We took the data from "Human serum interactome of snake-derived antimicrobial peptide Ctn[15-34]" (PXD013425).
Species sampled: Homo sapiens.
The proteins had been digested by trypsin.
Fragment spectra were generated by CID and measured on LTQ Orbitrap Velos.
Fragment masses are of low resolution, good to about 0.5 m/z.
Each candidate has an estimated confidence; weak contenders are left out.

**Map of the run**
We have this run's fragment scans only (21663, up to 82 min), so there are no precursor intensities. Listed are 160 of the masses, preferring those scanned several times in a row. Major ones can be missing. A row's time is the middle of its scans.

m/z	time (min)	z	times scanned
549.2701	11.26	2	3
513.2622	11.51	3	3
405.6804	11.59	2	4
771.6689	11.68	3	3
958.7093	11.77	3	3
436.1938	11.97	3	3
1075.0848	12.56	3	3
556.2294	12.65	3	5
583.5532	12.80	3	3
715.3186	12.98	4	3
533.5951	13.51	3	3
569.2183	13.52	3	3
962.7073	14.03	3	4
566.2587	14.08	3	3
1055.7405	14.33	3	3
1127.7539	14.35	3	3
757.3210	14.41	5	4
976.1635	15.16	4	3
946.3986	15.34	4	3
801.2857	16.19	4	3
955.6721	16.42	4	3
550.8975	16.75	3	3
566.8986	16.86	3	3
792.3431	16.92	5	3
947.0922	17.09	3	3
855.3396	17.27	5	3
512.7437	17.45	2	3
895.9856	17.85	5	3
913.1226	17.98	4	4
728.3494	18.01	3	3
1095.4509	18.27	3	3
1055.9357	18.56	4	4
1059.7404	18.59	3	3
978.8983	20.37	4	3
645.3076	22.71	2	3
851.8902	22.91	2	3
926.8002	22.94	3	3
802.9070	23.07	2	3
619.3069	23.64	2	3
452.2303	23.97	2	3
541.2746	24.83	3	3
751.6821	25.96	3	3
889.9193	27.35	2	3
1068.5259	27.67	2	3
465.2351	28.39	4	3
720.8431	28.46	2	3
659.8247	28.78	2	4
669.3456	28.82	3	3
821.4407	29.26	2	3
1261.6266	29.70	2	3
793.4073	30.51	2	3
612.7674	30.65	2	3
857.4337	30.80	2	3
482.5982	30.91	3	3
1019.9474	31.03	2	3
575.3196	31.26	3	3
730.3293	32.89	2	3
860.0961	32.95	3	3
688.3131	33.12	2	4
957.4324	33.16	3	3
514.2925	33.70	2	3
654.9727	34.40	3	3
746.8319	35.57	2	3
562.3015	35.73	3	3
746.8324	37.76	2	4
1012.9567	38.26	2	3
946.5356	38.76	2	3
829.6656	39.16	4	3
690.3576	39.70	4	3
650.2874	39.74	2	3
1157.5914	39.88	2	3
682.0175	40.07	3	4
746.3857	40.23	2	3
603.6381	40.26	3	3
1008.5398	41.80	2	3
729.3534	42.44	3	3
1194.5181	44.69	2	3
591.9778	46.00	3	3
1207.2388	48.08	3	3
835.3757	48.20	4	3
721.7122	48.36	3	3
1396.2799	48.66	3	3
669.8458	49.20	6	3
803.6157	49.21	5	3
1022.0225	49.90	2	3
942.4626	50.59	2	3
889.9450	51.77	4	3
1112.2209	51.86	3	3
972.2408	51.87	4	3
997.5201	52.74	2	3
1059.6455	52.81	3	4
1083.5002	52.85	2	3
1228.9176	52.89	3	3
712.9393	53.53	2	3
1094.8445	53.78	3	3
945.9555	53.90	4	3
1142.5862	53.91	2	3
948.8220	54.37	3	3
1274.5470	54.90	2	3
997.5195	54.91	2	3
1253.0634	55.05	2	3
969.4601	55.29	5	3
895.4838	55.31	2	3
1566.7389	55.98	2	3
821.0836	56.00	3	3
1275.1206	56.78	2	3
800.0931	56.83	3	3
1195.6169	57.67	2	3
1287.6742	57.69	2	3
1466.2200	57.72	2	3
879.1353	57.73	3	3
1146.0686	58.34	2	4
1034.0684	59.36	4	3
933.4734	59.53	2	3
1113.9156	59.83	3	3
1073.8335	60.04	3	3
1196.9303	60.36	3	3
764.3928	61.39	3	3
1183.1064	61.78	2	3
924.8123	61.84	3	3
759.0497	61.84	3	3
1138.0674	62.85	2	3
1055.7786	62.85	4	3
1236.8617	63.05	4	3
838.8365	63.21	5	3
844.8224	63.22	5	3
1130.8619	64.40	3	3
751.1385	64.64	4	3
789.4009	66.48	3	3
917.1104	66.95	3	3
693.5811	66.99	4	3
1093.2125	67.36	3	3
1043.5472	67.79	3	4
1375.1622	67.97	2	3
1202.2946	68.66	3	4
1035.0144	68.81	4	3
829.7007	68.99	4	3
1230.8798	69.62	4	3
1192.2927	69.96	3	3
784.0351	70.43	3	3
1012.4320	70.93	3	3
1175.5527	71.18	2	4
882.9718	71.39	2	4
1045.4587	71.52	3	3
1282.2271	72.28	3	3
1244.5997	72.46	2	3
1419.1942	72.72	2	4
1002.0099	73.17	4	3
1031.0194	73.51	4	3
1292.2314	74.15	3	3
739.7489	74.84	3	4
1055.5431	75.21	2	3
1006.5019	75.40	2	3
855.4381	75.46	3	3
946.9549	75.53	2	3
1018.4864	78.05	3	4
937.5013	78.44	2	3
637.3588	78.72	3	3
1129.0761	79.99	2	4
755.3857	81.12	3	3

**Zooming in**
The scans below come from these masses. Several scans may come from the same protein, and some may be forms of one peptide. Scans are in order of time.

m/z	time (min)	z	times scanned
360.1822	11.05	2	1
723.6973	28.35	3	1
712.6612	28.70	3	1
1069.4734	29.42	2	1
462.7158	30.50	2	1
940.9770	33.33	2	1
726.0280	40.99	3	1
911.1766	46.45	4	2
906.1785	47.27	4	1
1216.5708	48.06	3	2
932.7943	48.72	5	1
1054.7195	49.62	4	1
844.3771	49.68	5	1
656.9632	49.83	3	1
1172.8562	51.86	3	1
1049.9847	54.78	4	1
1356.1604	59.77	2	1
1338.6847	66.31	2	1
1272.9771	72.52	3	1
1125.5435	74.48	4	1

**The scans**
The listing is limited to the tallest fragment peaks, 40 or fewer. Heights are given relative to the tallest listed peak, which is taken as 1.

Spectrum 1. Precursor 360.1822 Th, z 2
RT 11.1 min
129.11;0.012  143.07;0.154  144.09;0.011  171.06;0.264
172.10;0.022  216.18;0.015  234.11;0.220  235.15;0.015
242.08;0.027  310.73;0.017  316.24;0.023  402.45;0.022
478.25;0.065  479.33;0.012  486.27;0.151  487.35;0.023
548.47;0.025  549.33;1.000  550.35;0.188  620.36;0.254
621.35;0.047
Best candidate: AGIEDSK [tentative]; alternatively AVATS[Formyl]DK [speculative]
Assignments for the leading candidate: 234.11 y2 | 486.27 b5 | 478.25 y4 | 242.08 b3 | 487.35 b5+i | 216.18 y2-H2O | 479.33 y4+i

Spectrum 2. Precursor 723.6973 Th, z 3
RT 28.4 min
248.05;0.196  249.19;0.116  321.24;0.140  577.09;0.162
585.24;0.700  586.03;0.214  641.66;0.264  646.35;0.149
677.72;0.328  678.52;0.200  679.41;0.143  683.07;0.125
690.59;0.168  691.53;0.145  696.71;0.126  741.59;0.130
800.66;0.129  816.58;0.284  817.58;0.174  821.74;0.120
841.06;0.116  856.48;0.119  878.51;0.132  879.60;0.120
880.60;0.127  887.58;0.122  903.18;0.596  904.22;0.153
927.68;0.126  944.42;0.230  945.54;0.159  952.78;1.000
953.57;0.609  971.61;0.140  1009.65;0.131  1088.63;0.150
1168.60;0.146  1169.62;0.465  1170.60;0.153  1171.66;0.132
Best candidate: HKVYAC[Carbamidomethyl]EVTHQGLS[Formyl]SPVTK [tentative]; alternatively HKVYAC[Carbamidomethyl]EVTHQGLSS[Formyl]PVTK [tentative]; alternatively HKVYAC[Carbamidomethyl]EVTHQGLSSPVT[Formyl]K [speculative]
Positional isomers that this scan does not fully resolve.
Assignments for the leading candidate: 952.78 y17^2 | 903.18 y16^2 | 677.72 b11^2 | 816.58 y8 | 641.66 y12^2 or b17^3 | 944.42 y9 | 248.05 y2 | 817.58 y8+i | 945.54 y9+i | 1088.63 b9 | 646.35 y6 | 821.74 y15^2

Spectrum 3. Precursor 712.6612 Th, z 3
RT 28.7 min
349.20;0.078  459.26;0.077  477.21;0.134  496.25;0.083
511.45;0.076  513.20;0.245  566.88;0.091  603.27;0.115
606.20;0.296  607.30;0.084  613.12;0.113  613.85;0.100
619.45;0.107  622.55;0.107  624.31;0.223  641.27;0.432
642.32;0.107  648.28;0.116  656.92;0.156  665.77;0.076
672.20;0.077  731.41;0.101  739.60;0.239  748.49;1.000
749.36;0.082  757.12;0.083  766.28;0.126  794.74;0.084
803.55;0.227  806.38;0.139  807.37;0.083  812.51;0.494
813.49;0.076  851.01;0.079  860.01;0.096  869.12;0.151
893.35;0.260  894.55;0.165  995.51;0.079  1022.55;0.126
Best candidate: VDNALQSGNSQESVTEQDSK [firm]
Assignments: 748.49 y14^2 | 812.51 y15^2 | 641.27 b6 | 606.20 y5 | 893.35 y8 | 513.20 b5 | 624.31 b6-NH3 | 656.92 b13-H2O^2 | 869.12 y16^2 | 806.38 y7 | 477.21 y4 | 1022.55 y9 | 766.28 b15^2 | 622.55 b12^2 | 642.32 b6+i | 619.45 y11^2 | 860.01 y16-H2O^2 | 566.88 y10-H2O^2 | 607.30 y5+i | 496.25 b5-NH3 | 807.37 y7+i | 995.51 b19^2 | 349.20 y3 | 459.26 y4-H2O | 665.77 b13^2

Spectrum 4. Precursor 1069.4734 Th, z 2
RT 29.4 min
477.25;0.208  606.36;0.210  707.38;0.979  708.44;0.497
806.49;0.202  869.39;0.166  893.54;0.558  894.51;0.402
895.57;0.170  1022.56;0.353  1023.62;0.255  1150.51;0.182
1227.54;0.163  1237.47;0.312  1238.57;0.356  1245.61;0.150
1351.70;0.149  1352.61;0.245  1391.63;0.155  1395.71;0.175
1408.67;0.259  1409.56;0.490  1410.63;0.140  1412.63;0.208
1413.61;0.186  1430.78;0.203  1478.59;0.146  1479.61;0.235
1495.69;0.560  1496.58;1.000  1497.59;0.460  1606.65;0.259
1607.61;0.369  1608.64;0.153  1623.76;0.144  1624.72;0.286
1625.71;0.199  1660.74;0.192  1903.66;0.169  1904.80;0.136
Relative to scan 3, this peptide measures about 1.97 Da heavier. Shared peaks include scan 3's y4, y5, y7, y8, y9 and y16^2.
Best candidate: VDN[Deamidated]ALQSGN[Deamidated]SQESVTEQDSK [fair]; alternatively VDN[Deamidated]ALQSGNSQ[Deamidated]ESVTEQDSK [speculative]
Positional isomers that this scan does not fully resolve.
Assignments for the leading candidate: 1496.58 y14 | 707.38 y6 | 893.54 y8 | 708.44 y6+i | 1409.56 y13 | 1497.59 y14+i | 894.51 y8+i | 1022.56 y9 | 1237.47 y11 | 1624.72 y15 | 1606.65 y15-H2O | 1023.62 y9+i | 1352.61 y12 | 1479.61 y14-NH3 | 606.36 y5 | 477.25 y4 | 806.49 y7 | 1625.71 y15+i | 1150.51 y10 | 869.39 y16^2 | 1227.54 b12-H2O | 1391.63 y13-H2O | 1245.61 b12 | 1478.59 y14-H2O | 1410.63 y13+i

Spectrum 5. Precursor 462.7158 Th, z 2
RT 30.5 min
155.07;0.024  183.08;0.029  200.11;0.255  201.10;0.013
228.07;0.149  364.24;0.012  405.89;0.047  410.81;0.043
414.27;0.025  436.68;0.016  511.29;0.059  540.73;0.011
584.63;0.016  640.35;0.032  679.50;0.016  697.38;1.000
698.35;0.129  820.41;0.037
Best candidate: NIGEFC[Carbamidomethyl]GK [firm]
Assignments: 697.38 y6 | 200.11 a2 | 228.07 b2 | 698.35 y6+i | 511.29 y4 | 405.89 y7^2 | 640.35 y5 | 414.27 b4 | 364.24 y3

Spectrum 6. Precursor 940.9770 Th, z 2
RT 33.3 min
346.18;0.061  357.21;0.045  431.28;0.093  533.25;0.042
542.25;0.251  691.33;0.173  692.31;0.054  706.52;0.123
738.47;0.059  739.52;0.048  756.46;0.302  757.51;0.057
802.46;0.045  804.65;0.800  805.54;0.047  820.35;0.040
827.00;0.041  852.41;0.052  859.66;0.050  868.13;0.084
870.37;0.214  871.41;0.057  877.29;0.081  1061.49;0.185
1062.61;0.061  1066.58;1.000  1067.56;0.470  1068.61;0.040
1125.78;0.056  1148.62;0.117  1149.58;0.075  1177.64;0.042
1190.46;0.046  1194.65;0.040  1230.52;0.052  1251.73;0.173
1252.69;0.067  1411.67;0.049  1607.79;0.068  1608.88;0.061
Best candidate: C[Carbamidomethyl]LPVC[Carbamidomethyl]GKPVNPVEQRQ [firm]
Assignments: 1066.58 y9 | 804.65 y14^2 | 1067.56 y9+i | 756.46 y6 | 542.25 y4-H2O | 870.37 y7 | 1251.73 y11 | 706.52 y12^2 | 431.28 y3 | 868.13 b15^2 | 1607.79 y14 | 1252.69 y11+i | 1608.88 y14+i | 738.47 y6-H2O | 757.51 y6+i | 871.41 y7+i | 1125.78 b10 | 1411.67 y12 | 1177.64 y10-NH3

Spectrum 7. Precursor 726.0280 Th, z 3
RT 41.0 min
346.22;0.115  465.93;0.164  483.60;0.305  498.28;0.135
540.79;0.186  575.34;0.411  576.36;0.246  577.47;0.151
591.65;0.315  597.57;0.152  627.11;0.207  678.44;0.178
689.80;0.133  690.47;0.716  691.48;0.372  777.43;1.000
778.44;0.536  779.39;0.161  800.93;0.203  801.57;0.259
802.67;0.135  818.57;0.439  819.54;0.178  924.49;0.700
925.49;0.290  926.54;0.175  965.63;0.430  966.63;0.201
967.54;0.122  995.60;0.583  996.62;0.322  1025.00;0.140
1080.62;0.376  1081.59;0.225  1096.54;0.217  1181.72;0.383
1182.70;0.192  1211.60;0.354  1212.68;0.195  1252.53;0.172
Best candidate: RLYGSEAFATDFQDSAAAKK [firm]
Assignments: 777.43 b7 | 690.47 y7 | 924.49 b8 | 995.60 b9 | 778.44 b7+i | 818.57 y8 | 965.63 y9 | 575.34 y6 | 1181.72 y11 | 1080.62 y10 | 691.48 y7+i | 1211.60 b11 | 996.62 b9+i | 591.65 y11^2 | 483.60 y9^2 | 925.49 b8+i | 801.57 b14^2 or y8-NH3 | 1081.59 y10+i | 1096.54 b10 | 627.11 y12^2 | 966.63 y9+i | 1212.68 b11+i | 1182.70 y11+i | 540.79 y10^2 | 819.54 y8+i | 678.44 a6 | 1252.53 y12 | 597.57 b11-H2O^2 | 498.28 b9^2 | 346.22 y3

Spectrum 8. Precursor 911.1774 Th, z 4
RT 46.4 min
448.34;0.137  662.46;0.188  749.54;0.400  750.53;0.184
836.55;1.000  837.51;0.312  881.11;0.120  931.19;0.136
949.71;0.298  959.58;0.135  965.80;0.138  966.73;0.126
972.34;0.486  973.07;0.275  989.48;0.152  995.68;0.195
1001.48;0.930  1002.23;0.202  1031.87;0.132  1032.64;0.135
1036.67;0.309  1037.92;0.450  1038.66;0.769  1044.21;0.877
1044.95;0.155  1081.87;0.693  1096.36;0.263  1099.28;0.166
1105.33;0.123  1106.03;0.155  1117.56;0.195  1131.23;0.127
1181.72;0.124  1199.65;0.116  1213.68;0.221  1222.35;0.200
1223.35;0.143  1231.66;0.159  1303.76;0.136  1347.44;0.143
Best candidate: VDNALQSGNSQESVTEQDSKDSTYSLSSTLTLSK, carrying a sodium ion in place of a proton (+21.982 Da) at an undetermined site [tentative]
Assignments: 836.55 y8 | 1001.48 y28^3 | 1044.21 y29^3 | 1081.87 y30^3 | 749.54 y7 | 837.51 y8+i | 1036.67 y10 | 949.71 y9 | 1222.35 b23^2 | 662.46 y6 | 750.53 y7+i | 1347.44 b25^2 | 448.34 y4 | 1303.76 b24^2 | 1181.72 y11-H2O or y33^3 | 1105.33 y31^3 | 1199.65 y11

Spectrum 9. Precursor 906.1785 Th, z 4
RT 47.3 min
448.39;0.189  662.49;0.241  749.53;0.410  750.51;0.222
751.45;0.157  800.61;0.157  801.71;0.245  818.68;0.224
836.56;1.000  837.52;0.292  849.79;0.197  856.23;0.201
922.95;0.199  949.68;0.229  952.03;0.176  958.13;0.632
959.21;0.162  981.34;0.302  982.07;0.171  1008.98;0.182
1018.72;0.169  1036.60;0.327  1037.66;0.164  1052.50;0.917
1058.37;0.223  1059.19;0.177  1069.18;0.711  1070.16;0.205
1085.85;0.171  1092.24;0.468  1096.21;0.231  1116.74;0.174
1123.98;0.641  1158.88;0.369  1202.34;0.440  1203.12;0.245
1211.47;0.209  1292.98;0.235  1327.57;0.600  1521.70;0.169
Best candidate: VDNALQSGN[Deamidated]SQESVTEQDSKDSTYSLSSTLTLSK as its M+1 isotope [fair]; alternatively VDNALQSGNSQ[Deamidated]ESVTEQDSKDSTYSLSSTLTLSK as its M+1 isotope [speculative]
Assignments for the leading candidate: 836.56 y8 | 1327.57 b25-H2O^2 | 749.53 y7 | 1036.60 y10 | 981.34 y18^2 | 837.52 y8+i | 662.49 y6 | 1292.98 b24^2 | 1096.21 y20^2 | 949.68 y9 | 750.51 y7+i | 1211.47 b23^2 | 448.39 y4 | 1018.72 y10-H2O | 1521.70 b29-H2O^2 | 1037.66 y10+i

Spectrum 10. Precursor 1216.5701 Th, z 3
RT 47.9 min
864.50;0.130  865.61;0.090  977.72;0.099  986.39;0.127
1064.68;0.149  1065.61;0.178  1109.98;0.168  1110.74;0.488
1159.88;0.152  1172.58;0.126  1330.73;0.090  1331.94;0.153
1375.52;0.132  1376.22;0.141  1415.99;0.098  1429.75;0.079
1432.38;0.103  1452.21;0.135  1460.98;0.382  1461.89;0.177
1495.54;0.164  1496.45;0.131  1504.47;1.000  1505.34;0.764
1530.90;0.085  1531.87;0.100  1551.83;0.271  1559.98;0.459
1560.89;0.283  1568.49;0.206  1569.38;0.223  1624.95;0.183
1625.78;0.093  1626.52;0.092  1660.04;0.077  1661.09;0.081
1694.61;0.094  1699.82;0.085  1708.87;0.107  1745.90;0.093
Best candidate: VDNALQSGNSQESVTEQDSKDSTYSLS[Formyl]STLTLSK [speculative]; alternatively VDNALQSGNSQESVTEQDSKDSTYSLSSTLTLS[Formyl]K [speculative]; alternatively VDNALQSGNSQESVTEQDSKDSTYSLSS[Formyl]TLTLSK [speculative]
Positional isomers that this scan does not fully resolve.
Assignments for the leading candidate: 1504.47 y28^2 | 1460.98 y27^2 | 1568.49 y29^2 | 1624.95 y30^2 | 1109.98 y20^2 | 1331.94 y24^2 | 1159.88 y21^2 | 1064.68 y10 | 1375.52 y25^2 | 864.50 y8 | 986.39 b10 | 1432.38 y26^2 | 977.72 y9 | 1415.99 y13 | 1745.90 y16 | 1330.73 b13 | 865.61 y8+i | 1530.90 y14 or b15 | 1429.75 b14

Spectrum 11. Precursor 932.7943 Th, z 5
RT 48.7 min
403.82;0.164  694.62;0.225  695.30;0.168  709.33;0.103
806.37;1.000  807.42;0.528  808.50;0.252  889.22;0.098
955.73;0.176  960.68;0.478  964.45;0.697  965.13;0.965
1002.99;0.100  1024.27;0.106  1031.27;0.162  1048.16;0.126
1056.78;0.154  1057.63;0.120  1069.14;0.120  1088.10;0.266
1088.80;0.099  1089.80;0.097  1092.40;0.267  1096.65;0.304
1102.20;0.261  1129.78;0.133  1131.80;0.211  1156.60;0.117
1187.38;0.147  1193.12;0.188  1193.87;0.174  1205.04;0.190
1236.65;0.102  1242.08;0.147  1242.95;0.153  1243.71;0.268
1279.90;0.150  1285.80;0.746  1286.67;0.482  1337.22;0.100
Best candidate: MFTTAPDQVDKEDEDFQESNKMHSMN[Deamidated]GFMYGNQPGLTMC[Carbamidomethyl]K [speculative]; alternatively MFTTAPDQVDKEDEDFQESNKMHSMNGFMYGN[Deamidated]QPGLTMC[Carbamidomethyl]K [speculative]; alternatively MFTTAPDQVDKEDEDFQESN[Deamidated]KMHSMNGFMYGNQPGLTMC[Carbamidomethyl]K [speculative]
Positional isomers that this scan does not fully resolve.
Assignments for the leading candidate: 806.37 y7 | 1285.80 b33^3 | 807.42 y7+i | 1088.10 b28^3 | 1131.80 b29^3 | 1205.04 b31^3 | 403.82 y7^2 | 1242.95 b32^3 | 709.33 y6 | 1337.22 b35^3

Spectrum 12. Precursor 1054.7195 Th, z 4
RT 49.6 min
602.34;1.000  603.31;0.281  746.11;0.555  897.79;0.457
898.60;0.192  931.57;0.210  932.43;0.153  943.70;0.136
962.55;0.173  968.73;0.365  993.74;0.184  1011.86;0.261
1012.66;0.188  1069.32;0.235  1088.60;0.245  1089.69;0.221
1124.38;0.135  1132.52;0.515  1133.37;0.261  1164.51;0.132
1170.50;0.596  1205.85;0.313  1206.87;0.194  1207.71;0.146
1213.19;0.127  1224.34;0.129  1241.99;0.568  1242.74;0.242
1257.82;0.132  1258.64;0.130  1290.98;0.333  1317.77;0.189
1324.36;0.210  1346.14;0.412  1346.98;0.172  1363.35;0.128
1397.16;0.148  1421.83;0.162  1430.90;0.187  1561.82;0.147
Best candidate: MDVFSQNMFC[Carbamidomethyl]AGHPSLKQDAC[Carbamidomethyl]QGDSGGVFAVRDPN[Deamidated]TDR [speculative]; alternatively MDVFSQNMFC[Carbamidomethyl]AGHPSLKQDAC[Carbamidomethyl]Q[Deamidated]GDSGGVFAVRDPNTDR [speculative]; alternatively MDVFSQNMFC[Carbamidomethyl]AGHPSLKQDAC[Carbamidomethyl]QGDSGGVFAVRDPNTDR as its M+1 isotope [speculative]
Assignments for the leading candidate: 1170.50 y32^3 | 1241.99 y34^3 | 1132.52 y31^3 | 897.79 y25^3 | 1346.14 y25^2 | 1290.98 y35^3 or y11 | 1011.86 y19^2 | 1088.60 b19-H2O^2 or y30^3 | 1069.32 y20^2 | 962.55 y27^3 | 943.70 y26^3 | 1363.35 b24^2 | 1213.19 b21^2 or y33^3

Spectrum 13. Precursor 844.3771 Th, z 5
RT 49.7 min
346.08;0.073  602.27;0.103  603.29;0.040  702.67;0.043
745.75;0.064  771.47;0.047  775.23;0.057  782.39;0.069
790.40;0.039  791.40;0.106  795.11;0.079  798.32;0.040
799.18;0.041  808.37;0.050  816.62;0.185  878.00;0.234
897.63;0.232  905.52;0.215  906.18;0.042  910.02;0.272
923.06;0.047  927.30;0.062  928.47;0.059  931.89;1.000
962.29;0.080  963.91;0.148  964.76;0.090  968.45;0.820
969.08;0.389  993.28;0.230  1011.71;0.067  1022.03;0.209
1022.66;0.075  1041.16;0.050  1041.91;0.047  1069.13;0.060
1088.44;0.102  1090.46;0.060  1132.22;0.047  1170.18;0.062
Best candidate: MDVFSQNMFC[Carbamidomethyl]AGHPSLKQDAC[Carbamidomethyl]QGDSGGVFAVRDPNTDR as its M+3 isotope [fair]; alternatively MDVFSQN[Deamidated]MFC[Carbamidomethyl]AGHPSLKQDAC[Carbamidomethyl]QGDSGGVFAVRDPNTDR as its M+2 isotope [speculative]
Deamidation and a 13C precursor both add about 1 Da.
Assignments for the leading candidate: 897.63 y25^3 | 602.27 y5 | 1088.44 y30^3 or b19-H2O^2 | 962.29 y27^3 | 346.08 b3 | 1011.71 y19^2 | 1069.13 y20^2 | 603.29 y5+i

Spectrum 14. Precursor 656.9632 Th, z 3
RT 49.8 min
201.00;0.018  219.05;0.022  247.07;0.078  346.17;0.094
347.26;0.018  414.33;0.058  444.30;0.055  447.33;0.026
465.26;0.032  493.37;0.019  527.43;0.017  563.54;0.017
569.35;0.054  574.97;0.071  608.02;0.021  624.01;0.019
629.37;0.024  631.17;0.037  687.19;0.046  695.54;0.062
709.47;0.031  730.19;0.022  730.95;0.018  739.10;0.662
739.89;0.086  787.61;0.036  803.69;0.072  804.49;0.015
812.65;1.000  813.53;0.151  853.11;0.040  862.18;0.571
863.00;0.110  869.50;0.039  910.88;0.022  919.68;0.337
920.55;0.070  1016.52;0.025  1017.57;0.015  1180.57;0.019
Best candidate: MDVFSQNMFC[Carbamidomethyl]AGHPSLK [firm]
Assignments: 812.65 y14^2 | 739.10 y13^2 | 862.18 y15^2 | 919.68 y16^2 | 346.17 b3 | 247.07 b2 | 695.54 y12^2 | 444.30 y4 | 853.11 y15-H2O^2 | 869.50 y8 | 465.26 a4 | 709.47 y7 | 1016.52 y9 | 219.05 a2 | 1017.57 y9+i

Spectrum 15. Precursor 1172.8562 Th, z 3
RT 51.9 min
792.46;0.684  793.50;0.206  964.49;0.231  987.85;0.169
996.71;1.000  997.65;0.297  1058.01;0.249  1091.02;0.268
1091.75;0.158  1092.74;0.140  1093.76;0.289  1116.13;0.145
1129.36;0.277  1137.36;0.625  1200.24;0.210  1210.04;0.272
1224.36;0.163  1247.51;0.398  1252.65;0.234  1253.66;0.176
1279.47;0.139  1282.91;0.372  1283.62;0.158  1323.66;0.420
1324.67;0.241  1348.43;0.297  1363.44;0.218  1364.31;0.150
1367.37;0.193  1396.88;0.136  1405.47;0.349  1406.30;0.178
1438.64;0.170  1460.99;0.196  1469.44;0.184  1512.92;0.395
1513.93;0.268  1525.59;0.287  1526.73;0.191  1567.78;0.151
Best candidate: MDVFSQNMFC[Carbamidomethyl]AGHPSLKQDAC[Carbamidomethyl]QGDSGGVFAVR [good]
Assignments: 996.71 y19^2 | 792.46 y8 | 1323.66 y13 | 1512.92 y28^2 | 1282.91 y24^2 | 1405.47 y26^2 | 1348.43 y25^2 | 1093.76 y21^2 | 1525.59 b13 | 1129.36 y22^2 or y31^3 | 1091.02 y30^3 | 1324.67 y13+i | 1252.65 y12 | 964.49 y10 | 1363.44 b24^2 | 1200.24 y23-H2O^2 | 793.50 y8+i | 1526.73 b13+i | 1469.44 y27^2 | 1253.66 y12+i | 1438.64 y14

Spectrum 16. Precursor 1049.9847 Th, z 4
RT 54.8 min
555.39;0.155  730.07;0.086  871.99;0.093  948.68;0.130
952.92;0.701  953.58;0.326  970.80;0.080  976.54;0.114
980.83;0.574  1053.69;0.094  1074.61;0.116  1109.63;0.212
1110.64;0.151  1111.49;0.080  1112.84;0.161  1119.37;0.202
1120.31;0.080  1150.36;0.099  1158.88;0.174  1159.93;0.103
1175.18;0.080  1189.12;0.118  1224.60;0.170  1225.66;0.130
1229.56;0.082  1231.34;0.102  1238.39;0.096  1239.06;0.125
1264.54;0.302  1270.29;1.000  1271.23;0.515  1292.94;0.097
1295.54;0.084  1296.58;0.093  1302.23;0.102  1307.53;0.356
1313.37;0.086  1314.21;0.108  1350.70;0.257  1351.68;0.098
Best candidate: FLEPFDIDDHQQVHC[Carbamidomethyl]PYDQLQIYAN[Deamidated]GKNIGEFC[Carbamidomethyl]GK [fair]; alternatively FLEPFDIDDHQQVHC[Carbamidomethyl]PYDQLQIYANGKN[Deamidated]IGEFC[Carbamidomethyl]GK [speculative]
Positional isomers that this scan does not fully resolve.
Assignments for the leading candidate: 1270.29 y32^3 | 1307.53 y22^2 | 1109.63 y10 | 1158.88 y20^2 | 1224.60 y11 | 1112.84 y28^3 | 555.39 y10^2 | 1110.64 y10+i | 1225.66 y11+i | 1239.06 y21^2 | 1074.61 b9-H2O or y27^3 | 1150.36 y29^3 or y20-NH3^2 | 871.99 y22^3 | 730.07 y13^2 | 1295.54 y12 | 1229.56 b10 | 970.80 y17^2

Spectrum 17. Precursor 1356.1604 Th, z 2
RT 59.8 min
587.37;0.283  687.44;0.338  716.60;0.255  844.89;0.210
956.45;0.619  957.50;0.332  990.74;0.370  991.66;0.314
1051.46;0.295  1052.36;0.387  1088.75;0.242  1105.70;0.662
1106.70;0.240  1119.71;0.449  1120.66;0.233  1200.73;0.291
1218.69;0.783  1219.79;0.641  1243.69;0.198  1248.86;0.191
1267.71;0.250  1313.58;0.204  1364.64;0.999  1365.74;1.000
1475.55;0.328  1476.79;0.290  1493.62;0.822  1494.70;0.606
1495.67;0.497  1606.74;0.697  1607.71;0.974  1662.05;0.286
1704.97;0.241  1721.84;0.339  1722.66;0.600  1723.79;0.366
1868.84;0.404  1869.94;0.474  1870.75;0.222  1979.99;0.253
Best candidate: VKLVFQQFDLEPSEGC[Carbamidomethyl]FYDYVK [good]
Assignments: 1365.74 y11+i | 1364.64 y11 | 1493.62 y12 | 1218.69 b10 | 1606.74 y13 | 1105.70 b9 | 1219.79 b10+i | 1494.70 y12+i | 1869.94 y15+i | 1868.84 y15 | 990.74 b8 | 1721.84 y14 | 687.44 y5 | 1051.46 y8 | 1200.73 b10-H2O | 587.37 b5 | 1267.71 y10 | 1088.75 b9-NH3 | 1106.70 b9+i

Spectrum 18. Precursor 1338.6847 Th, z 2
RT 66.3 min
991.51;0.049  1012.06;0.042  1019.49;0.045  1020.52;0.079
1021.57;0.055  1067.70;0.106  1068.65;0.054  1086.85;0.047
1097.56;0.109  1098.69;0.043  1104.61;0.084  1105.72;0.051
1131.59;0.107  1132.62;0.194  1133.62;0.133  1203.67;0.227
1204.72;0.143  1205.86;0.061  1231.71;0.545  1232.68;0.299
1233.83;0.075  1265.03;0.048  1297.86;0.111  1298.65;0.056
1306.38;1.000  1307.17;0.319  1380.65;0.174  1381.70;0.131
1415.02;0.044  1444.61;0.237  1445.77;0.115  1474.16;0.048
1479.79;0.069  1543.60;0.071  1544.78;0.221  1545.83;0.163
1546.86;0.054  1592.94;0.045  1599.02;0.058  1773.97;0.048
Best candidate: FNRPFLMIIVPTDTQNIFFM[Oxidation]SK as its M+1 isotope [tentative]; alternatively FN[Deamidated]RPFLMIIVPTDTQNIFFM[Oxidation]SK [speculative]
Assignments for the leading candidate: 1231.71 b10 | 1232.68 b10+i | 1444.61 y12 | 1203.67 a10 | 1544.78 b13 | 1132.62 b9 | 1545.83 b13+i | 1133.62 b9+i | 1445.77 y12+i | 1131.59 y9 | 1104.61 a9 | 1543.60 y13 | 991.51 a8 | 1773.97 b15 | 1019.49 b8

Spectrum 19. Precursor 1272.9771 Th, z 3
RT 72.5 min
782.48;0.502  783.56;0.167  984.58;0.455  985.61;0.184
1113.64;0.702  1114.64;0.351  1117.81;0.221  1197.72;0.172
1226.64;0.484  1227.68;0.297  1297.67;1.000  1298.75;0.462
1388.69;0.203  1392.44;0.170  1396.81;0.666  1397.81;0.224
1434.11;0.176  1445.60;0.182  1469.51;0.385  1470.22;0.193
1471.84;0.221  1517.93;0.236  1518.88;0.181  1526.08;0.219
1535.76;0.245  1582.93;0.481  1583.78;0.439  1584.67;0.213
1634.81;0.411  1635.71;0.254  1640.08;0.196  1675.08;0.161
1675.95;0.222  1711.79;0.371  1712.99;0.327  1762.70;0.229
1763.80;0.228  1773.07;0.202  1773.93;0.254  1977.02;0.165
Best candidate: VFQYIDLHQDEFVQ[Deamidated]TLKEWVAIESDSVQPVPR [fair]; alternatively VFQYIDLHQDEFVQTLKEWVAIESDSVQPVPR as its M+1 isotope [speculative]; alternatively VFQYIDLHQ[Deamidated]DEFVQTLKEWVAIESDSVQPVPR [speculative]
Assignments for the leading candidate: 1297.67 y12 | 1113.64 y10 | 1396.81 y13 | 782.48 y7 | 1226.64 y11 | 1582.93 y14 | 1298.75 y12+i | 984.58 y9 | 1634.81 b13 | 1469.51 y25^2 | 1711.79 y15 | 1114.64 y10+i | 1227.68 y11+i | 1635.71 b13+i | 1535.76 b12 | 1397.81 y13+i | 1526.08 y26^2 | 1388.69 b11 | 985.61 y9+i | 1392.44 y24-H2O^2 | 783.56 y7+i

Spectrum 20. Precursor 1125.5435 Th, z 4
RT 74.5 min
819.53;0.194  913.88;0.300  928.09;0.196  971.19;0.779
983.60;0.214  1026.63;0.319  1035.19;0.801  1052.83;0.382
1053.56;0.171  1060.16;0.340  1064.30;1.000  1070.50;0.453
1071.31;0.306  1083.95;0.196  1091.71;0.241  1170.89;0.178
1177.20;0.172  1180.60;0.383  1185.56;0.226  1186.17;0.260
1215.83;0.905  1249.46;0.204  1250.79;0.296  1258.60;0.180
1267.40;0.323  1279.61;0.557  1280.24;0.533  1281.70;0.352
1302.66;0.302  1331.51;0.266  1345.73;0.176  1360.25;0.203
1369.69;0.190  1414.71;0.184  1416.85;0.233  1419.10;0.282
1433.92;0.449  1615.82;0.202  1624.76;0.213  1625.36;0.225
Best candidate: N[Deamidated]YRIDTINLFPATLFDAYMVAQNPGEWMLSC[Carbamidomethyl]QNLNHLK [speculative]; alternatively NYRIDTIN[Deamidated]LFPATLFDAYMVAQNPGEWMLSC[Carbamidomethyl]QNLNHLK [speculative]; alternatively NYR[Deamidated]IDTINLFPATLFDAYMVAQNPGEWMLSC[Carbamidomethyl]QNLNHLK [speculative]; alternatively NYRIDTINLFPATLFDAYMVAQNPGEWMLSC[Carbamidomethyl]QNLNHLK as its M+1 isotope [speculative]
Assignments for the leading candidate: 1035.19 y17^2 | 971.19 y16^2 | 1280.24 b22^2 | 1070.50 y18^2 | 1433.92 y24^2 | 1180.60 b20^2 | 1267.40 y21^2 | 1026.63 y8 | 1302.66 y22^2 | 913.88 y15^2 | 1185.56 y20^2 | 1624.76 y28^2 | 1360.25 y23^2 | 1615.82 b14-H2O or y28-H2O^2

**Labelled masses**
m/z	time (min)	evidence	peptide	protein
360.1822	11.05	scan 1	AGIEDSK (only a guess)	-
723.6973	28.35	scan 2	HKVYAC[Carbamidomethyl]EVTHQGLS[Formyl]SPVTK (site uncertain)	Immunoglobulin kappa light chain (P0DOX7) (or a close relative)
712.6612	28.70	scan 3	VDNALQSGNSQESVTEQDSK	Immunoglobulin kappa light chain (P0DOX7) (or a close relative)
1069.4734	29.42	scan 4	VDN[Deamidated]ALQSGN[Deamidated]SQESVTEQDSK (site uncertain)	Immunoglobulin kappa light chain (P0DOX7) (or a close relative)
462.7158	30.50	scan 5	NIGEFC[Carbamidomethyl]GK	C1R
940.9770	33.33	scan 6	C[Carbamidomethyl]LPVC[Carbamidomethyl]GKPVNPVEQRQ	C1R
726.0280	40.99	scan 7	RLYGSEAFATDFQDSAAAKK	SERPINA3
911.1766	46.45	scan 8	VDNALQSGNSQESVTEQDSKDSTYSLSSTLTLSK with a sodium ion in place of a proton (+21.982 Da) (unlocalised) (only a guess)	Immunoglobulin kappa light chain (P0DOX7) (or a close relative), if the peptide is right
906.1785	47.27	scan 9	VDNALQSGN[Deamidated]SQESVTEQDSKDSTYSLSSTLTLSK as its M+1 isotope (uncertain)	Immunoglobulin kappa light chain (P0DOX7) (or a close relative)
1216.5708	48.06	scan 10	VDNALQSGNSQESVTEQDSKDSTYSLS[Formyl]STLTLSK (only a guess)	Immunoglobulin kappa light chain (P0DOX7) (or a close relative), if the peptide is right
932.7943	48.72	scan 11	MFTTAPDQVDKEDEDFQESNKMHSMN[Deamidated]GFMYGNQPGLTMC[Carbamidomethyl]K (only a guess)	CP, if the peptide is right
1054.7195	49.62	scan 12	MDVFSQNMFC[Carbamidomethyl]AGHPSLKQDAC[Carbamidomethyl]QGDSGGVFAVRDPN[Deamidated]TDR (only a guess)	C1R, if the peptide is right
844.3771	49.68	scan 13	MDVFSQNMFC[Carbamidomethyl]AGHPSLKQDAC[Carbamidomethyl]QGDSGGVFAVRDPNTDR as its M+3 isotope (uncertain)	C1R, if the peptide is right
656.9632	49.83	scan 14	MDVFSQNMFC[Carbamidomethyl]AGHPSLK	C1R
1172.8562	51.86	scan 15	MDVFSQNMFC[Carbamidomethyl]AGHPSLKQDAC[Carbamidomethyl]QGDSGGVFAVR	C1R
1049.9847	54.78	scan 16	FLEPFDIDDHQQVHC[Carbamidomethyl]PYDQLQIYAN[Deamidated]GKNIGEFC[Carbamidomethyl]GK (site uncertain)	C1R
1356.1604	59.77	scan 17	VKLVFQQFDLEPSEGC[Carbamidomethyl]FYDYVK	C1R
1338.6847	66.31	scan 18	FNRPFLMIIVPTDTQNIFFM[Oxidation]SK as its M+1 isotope (only a guess)	SERPINA3, if the peptide is right
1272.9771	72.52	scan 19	VFQYIDLHQDEFVQ[Deamidated]TLKEWVAIESDSVQPVPR (modification uncertain)	CNDP1
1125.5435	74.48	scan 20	N[Deamidated]YRIDTINLFPATLFDAYMVAQNPGEWMLSC[Carbamidomethyl]QNLNHLK (only a guess)	CP, if the peptide is right

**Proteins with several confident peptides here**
- Scans 2, 3, 4 and 9: 3 peptides of Immunoglobulin kappa light chain (P0DOX7). These scans cover residues 150-183 and 189-207 of its 214 residues. Each could also come from a close relative. Scans 8 and 10 may belong here too.
- Scans 5, 6, 14, 15, 16 and 17: 6 peptides of Complement C1r subcomponent (C1R, P00736). These scans cover residues 56-77, 236-270, 447-462 and 630-661 of its 705 residues. Scans 12 and 13 may belong here too.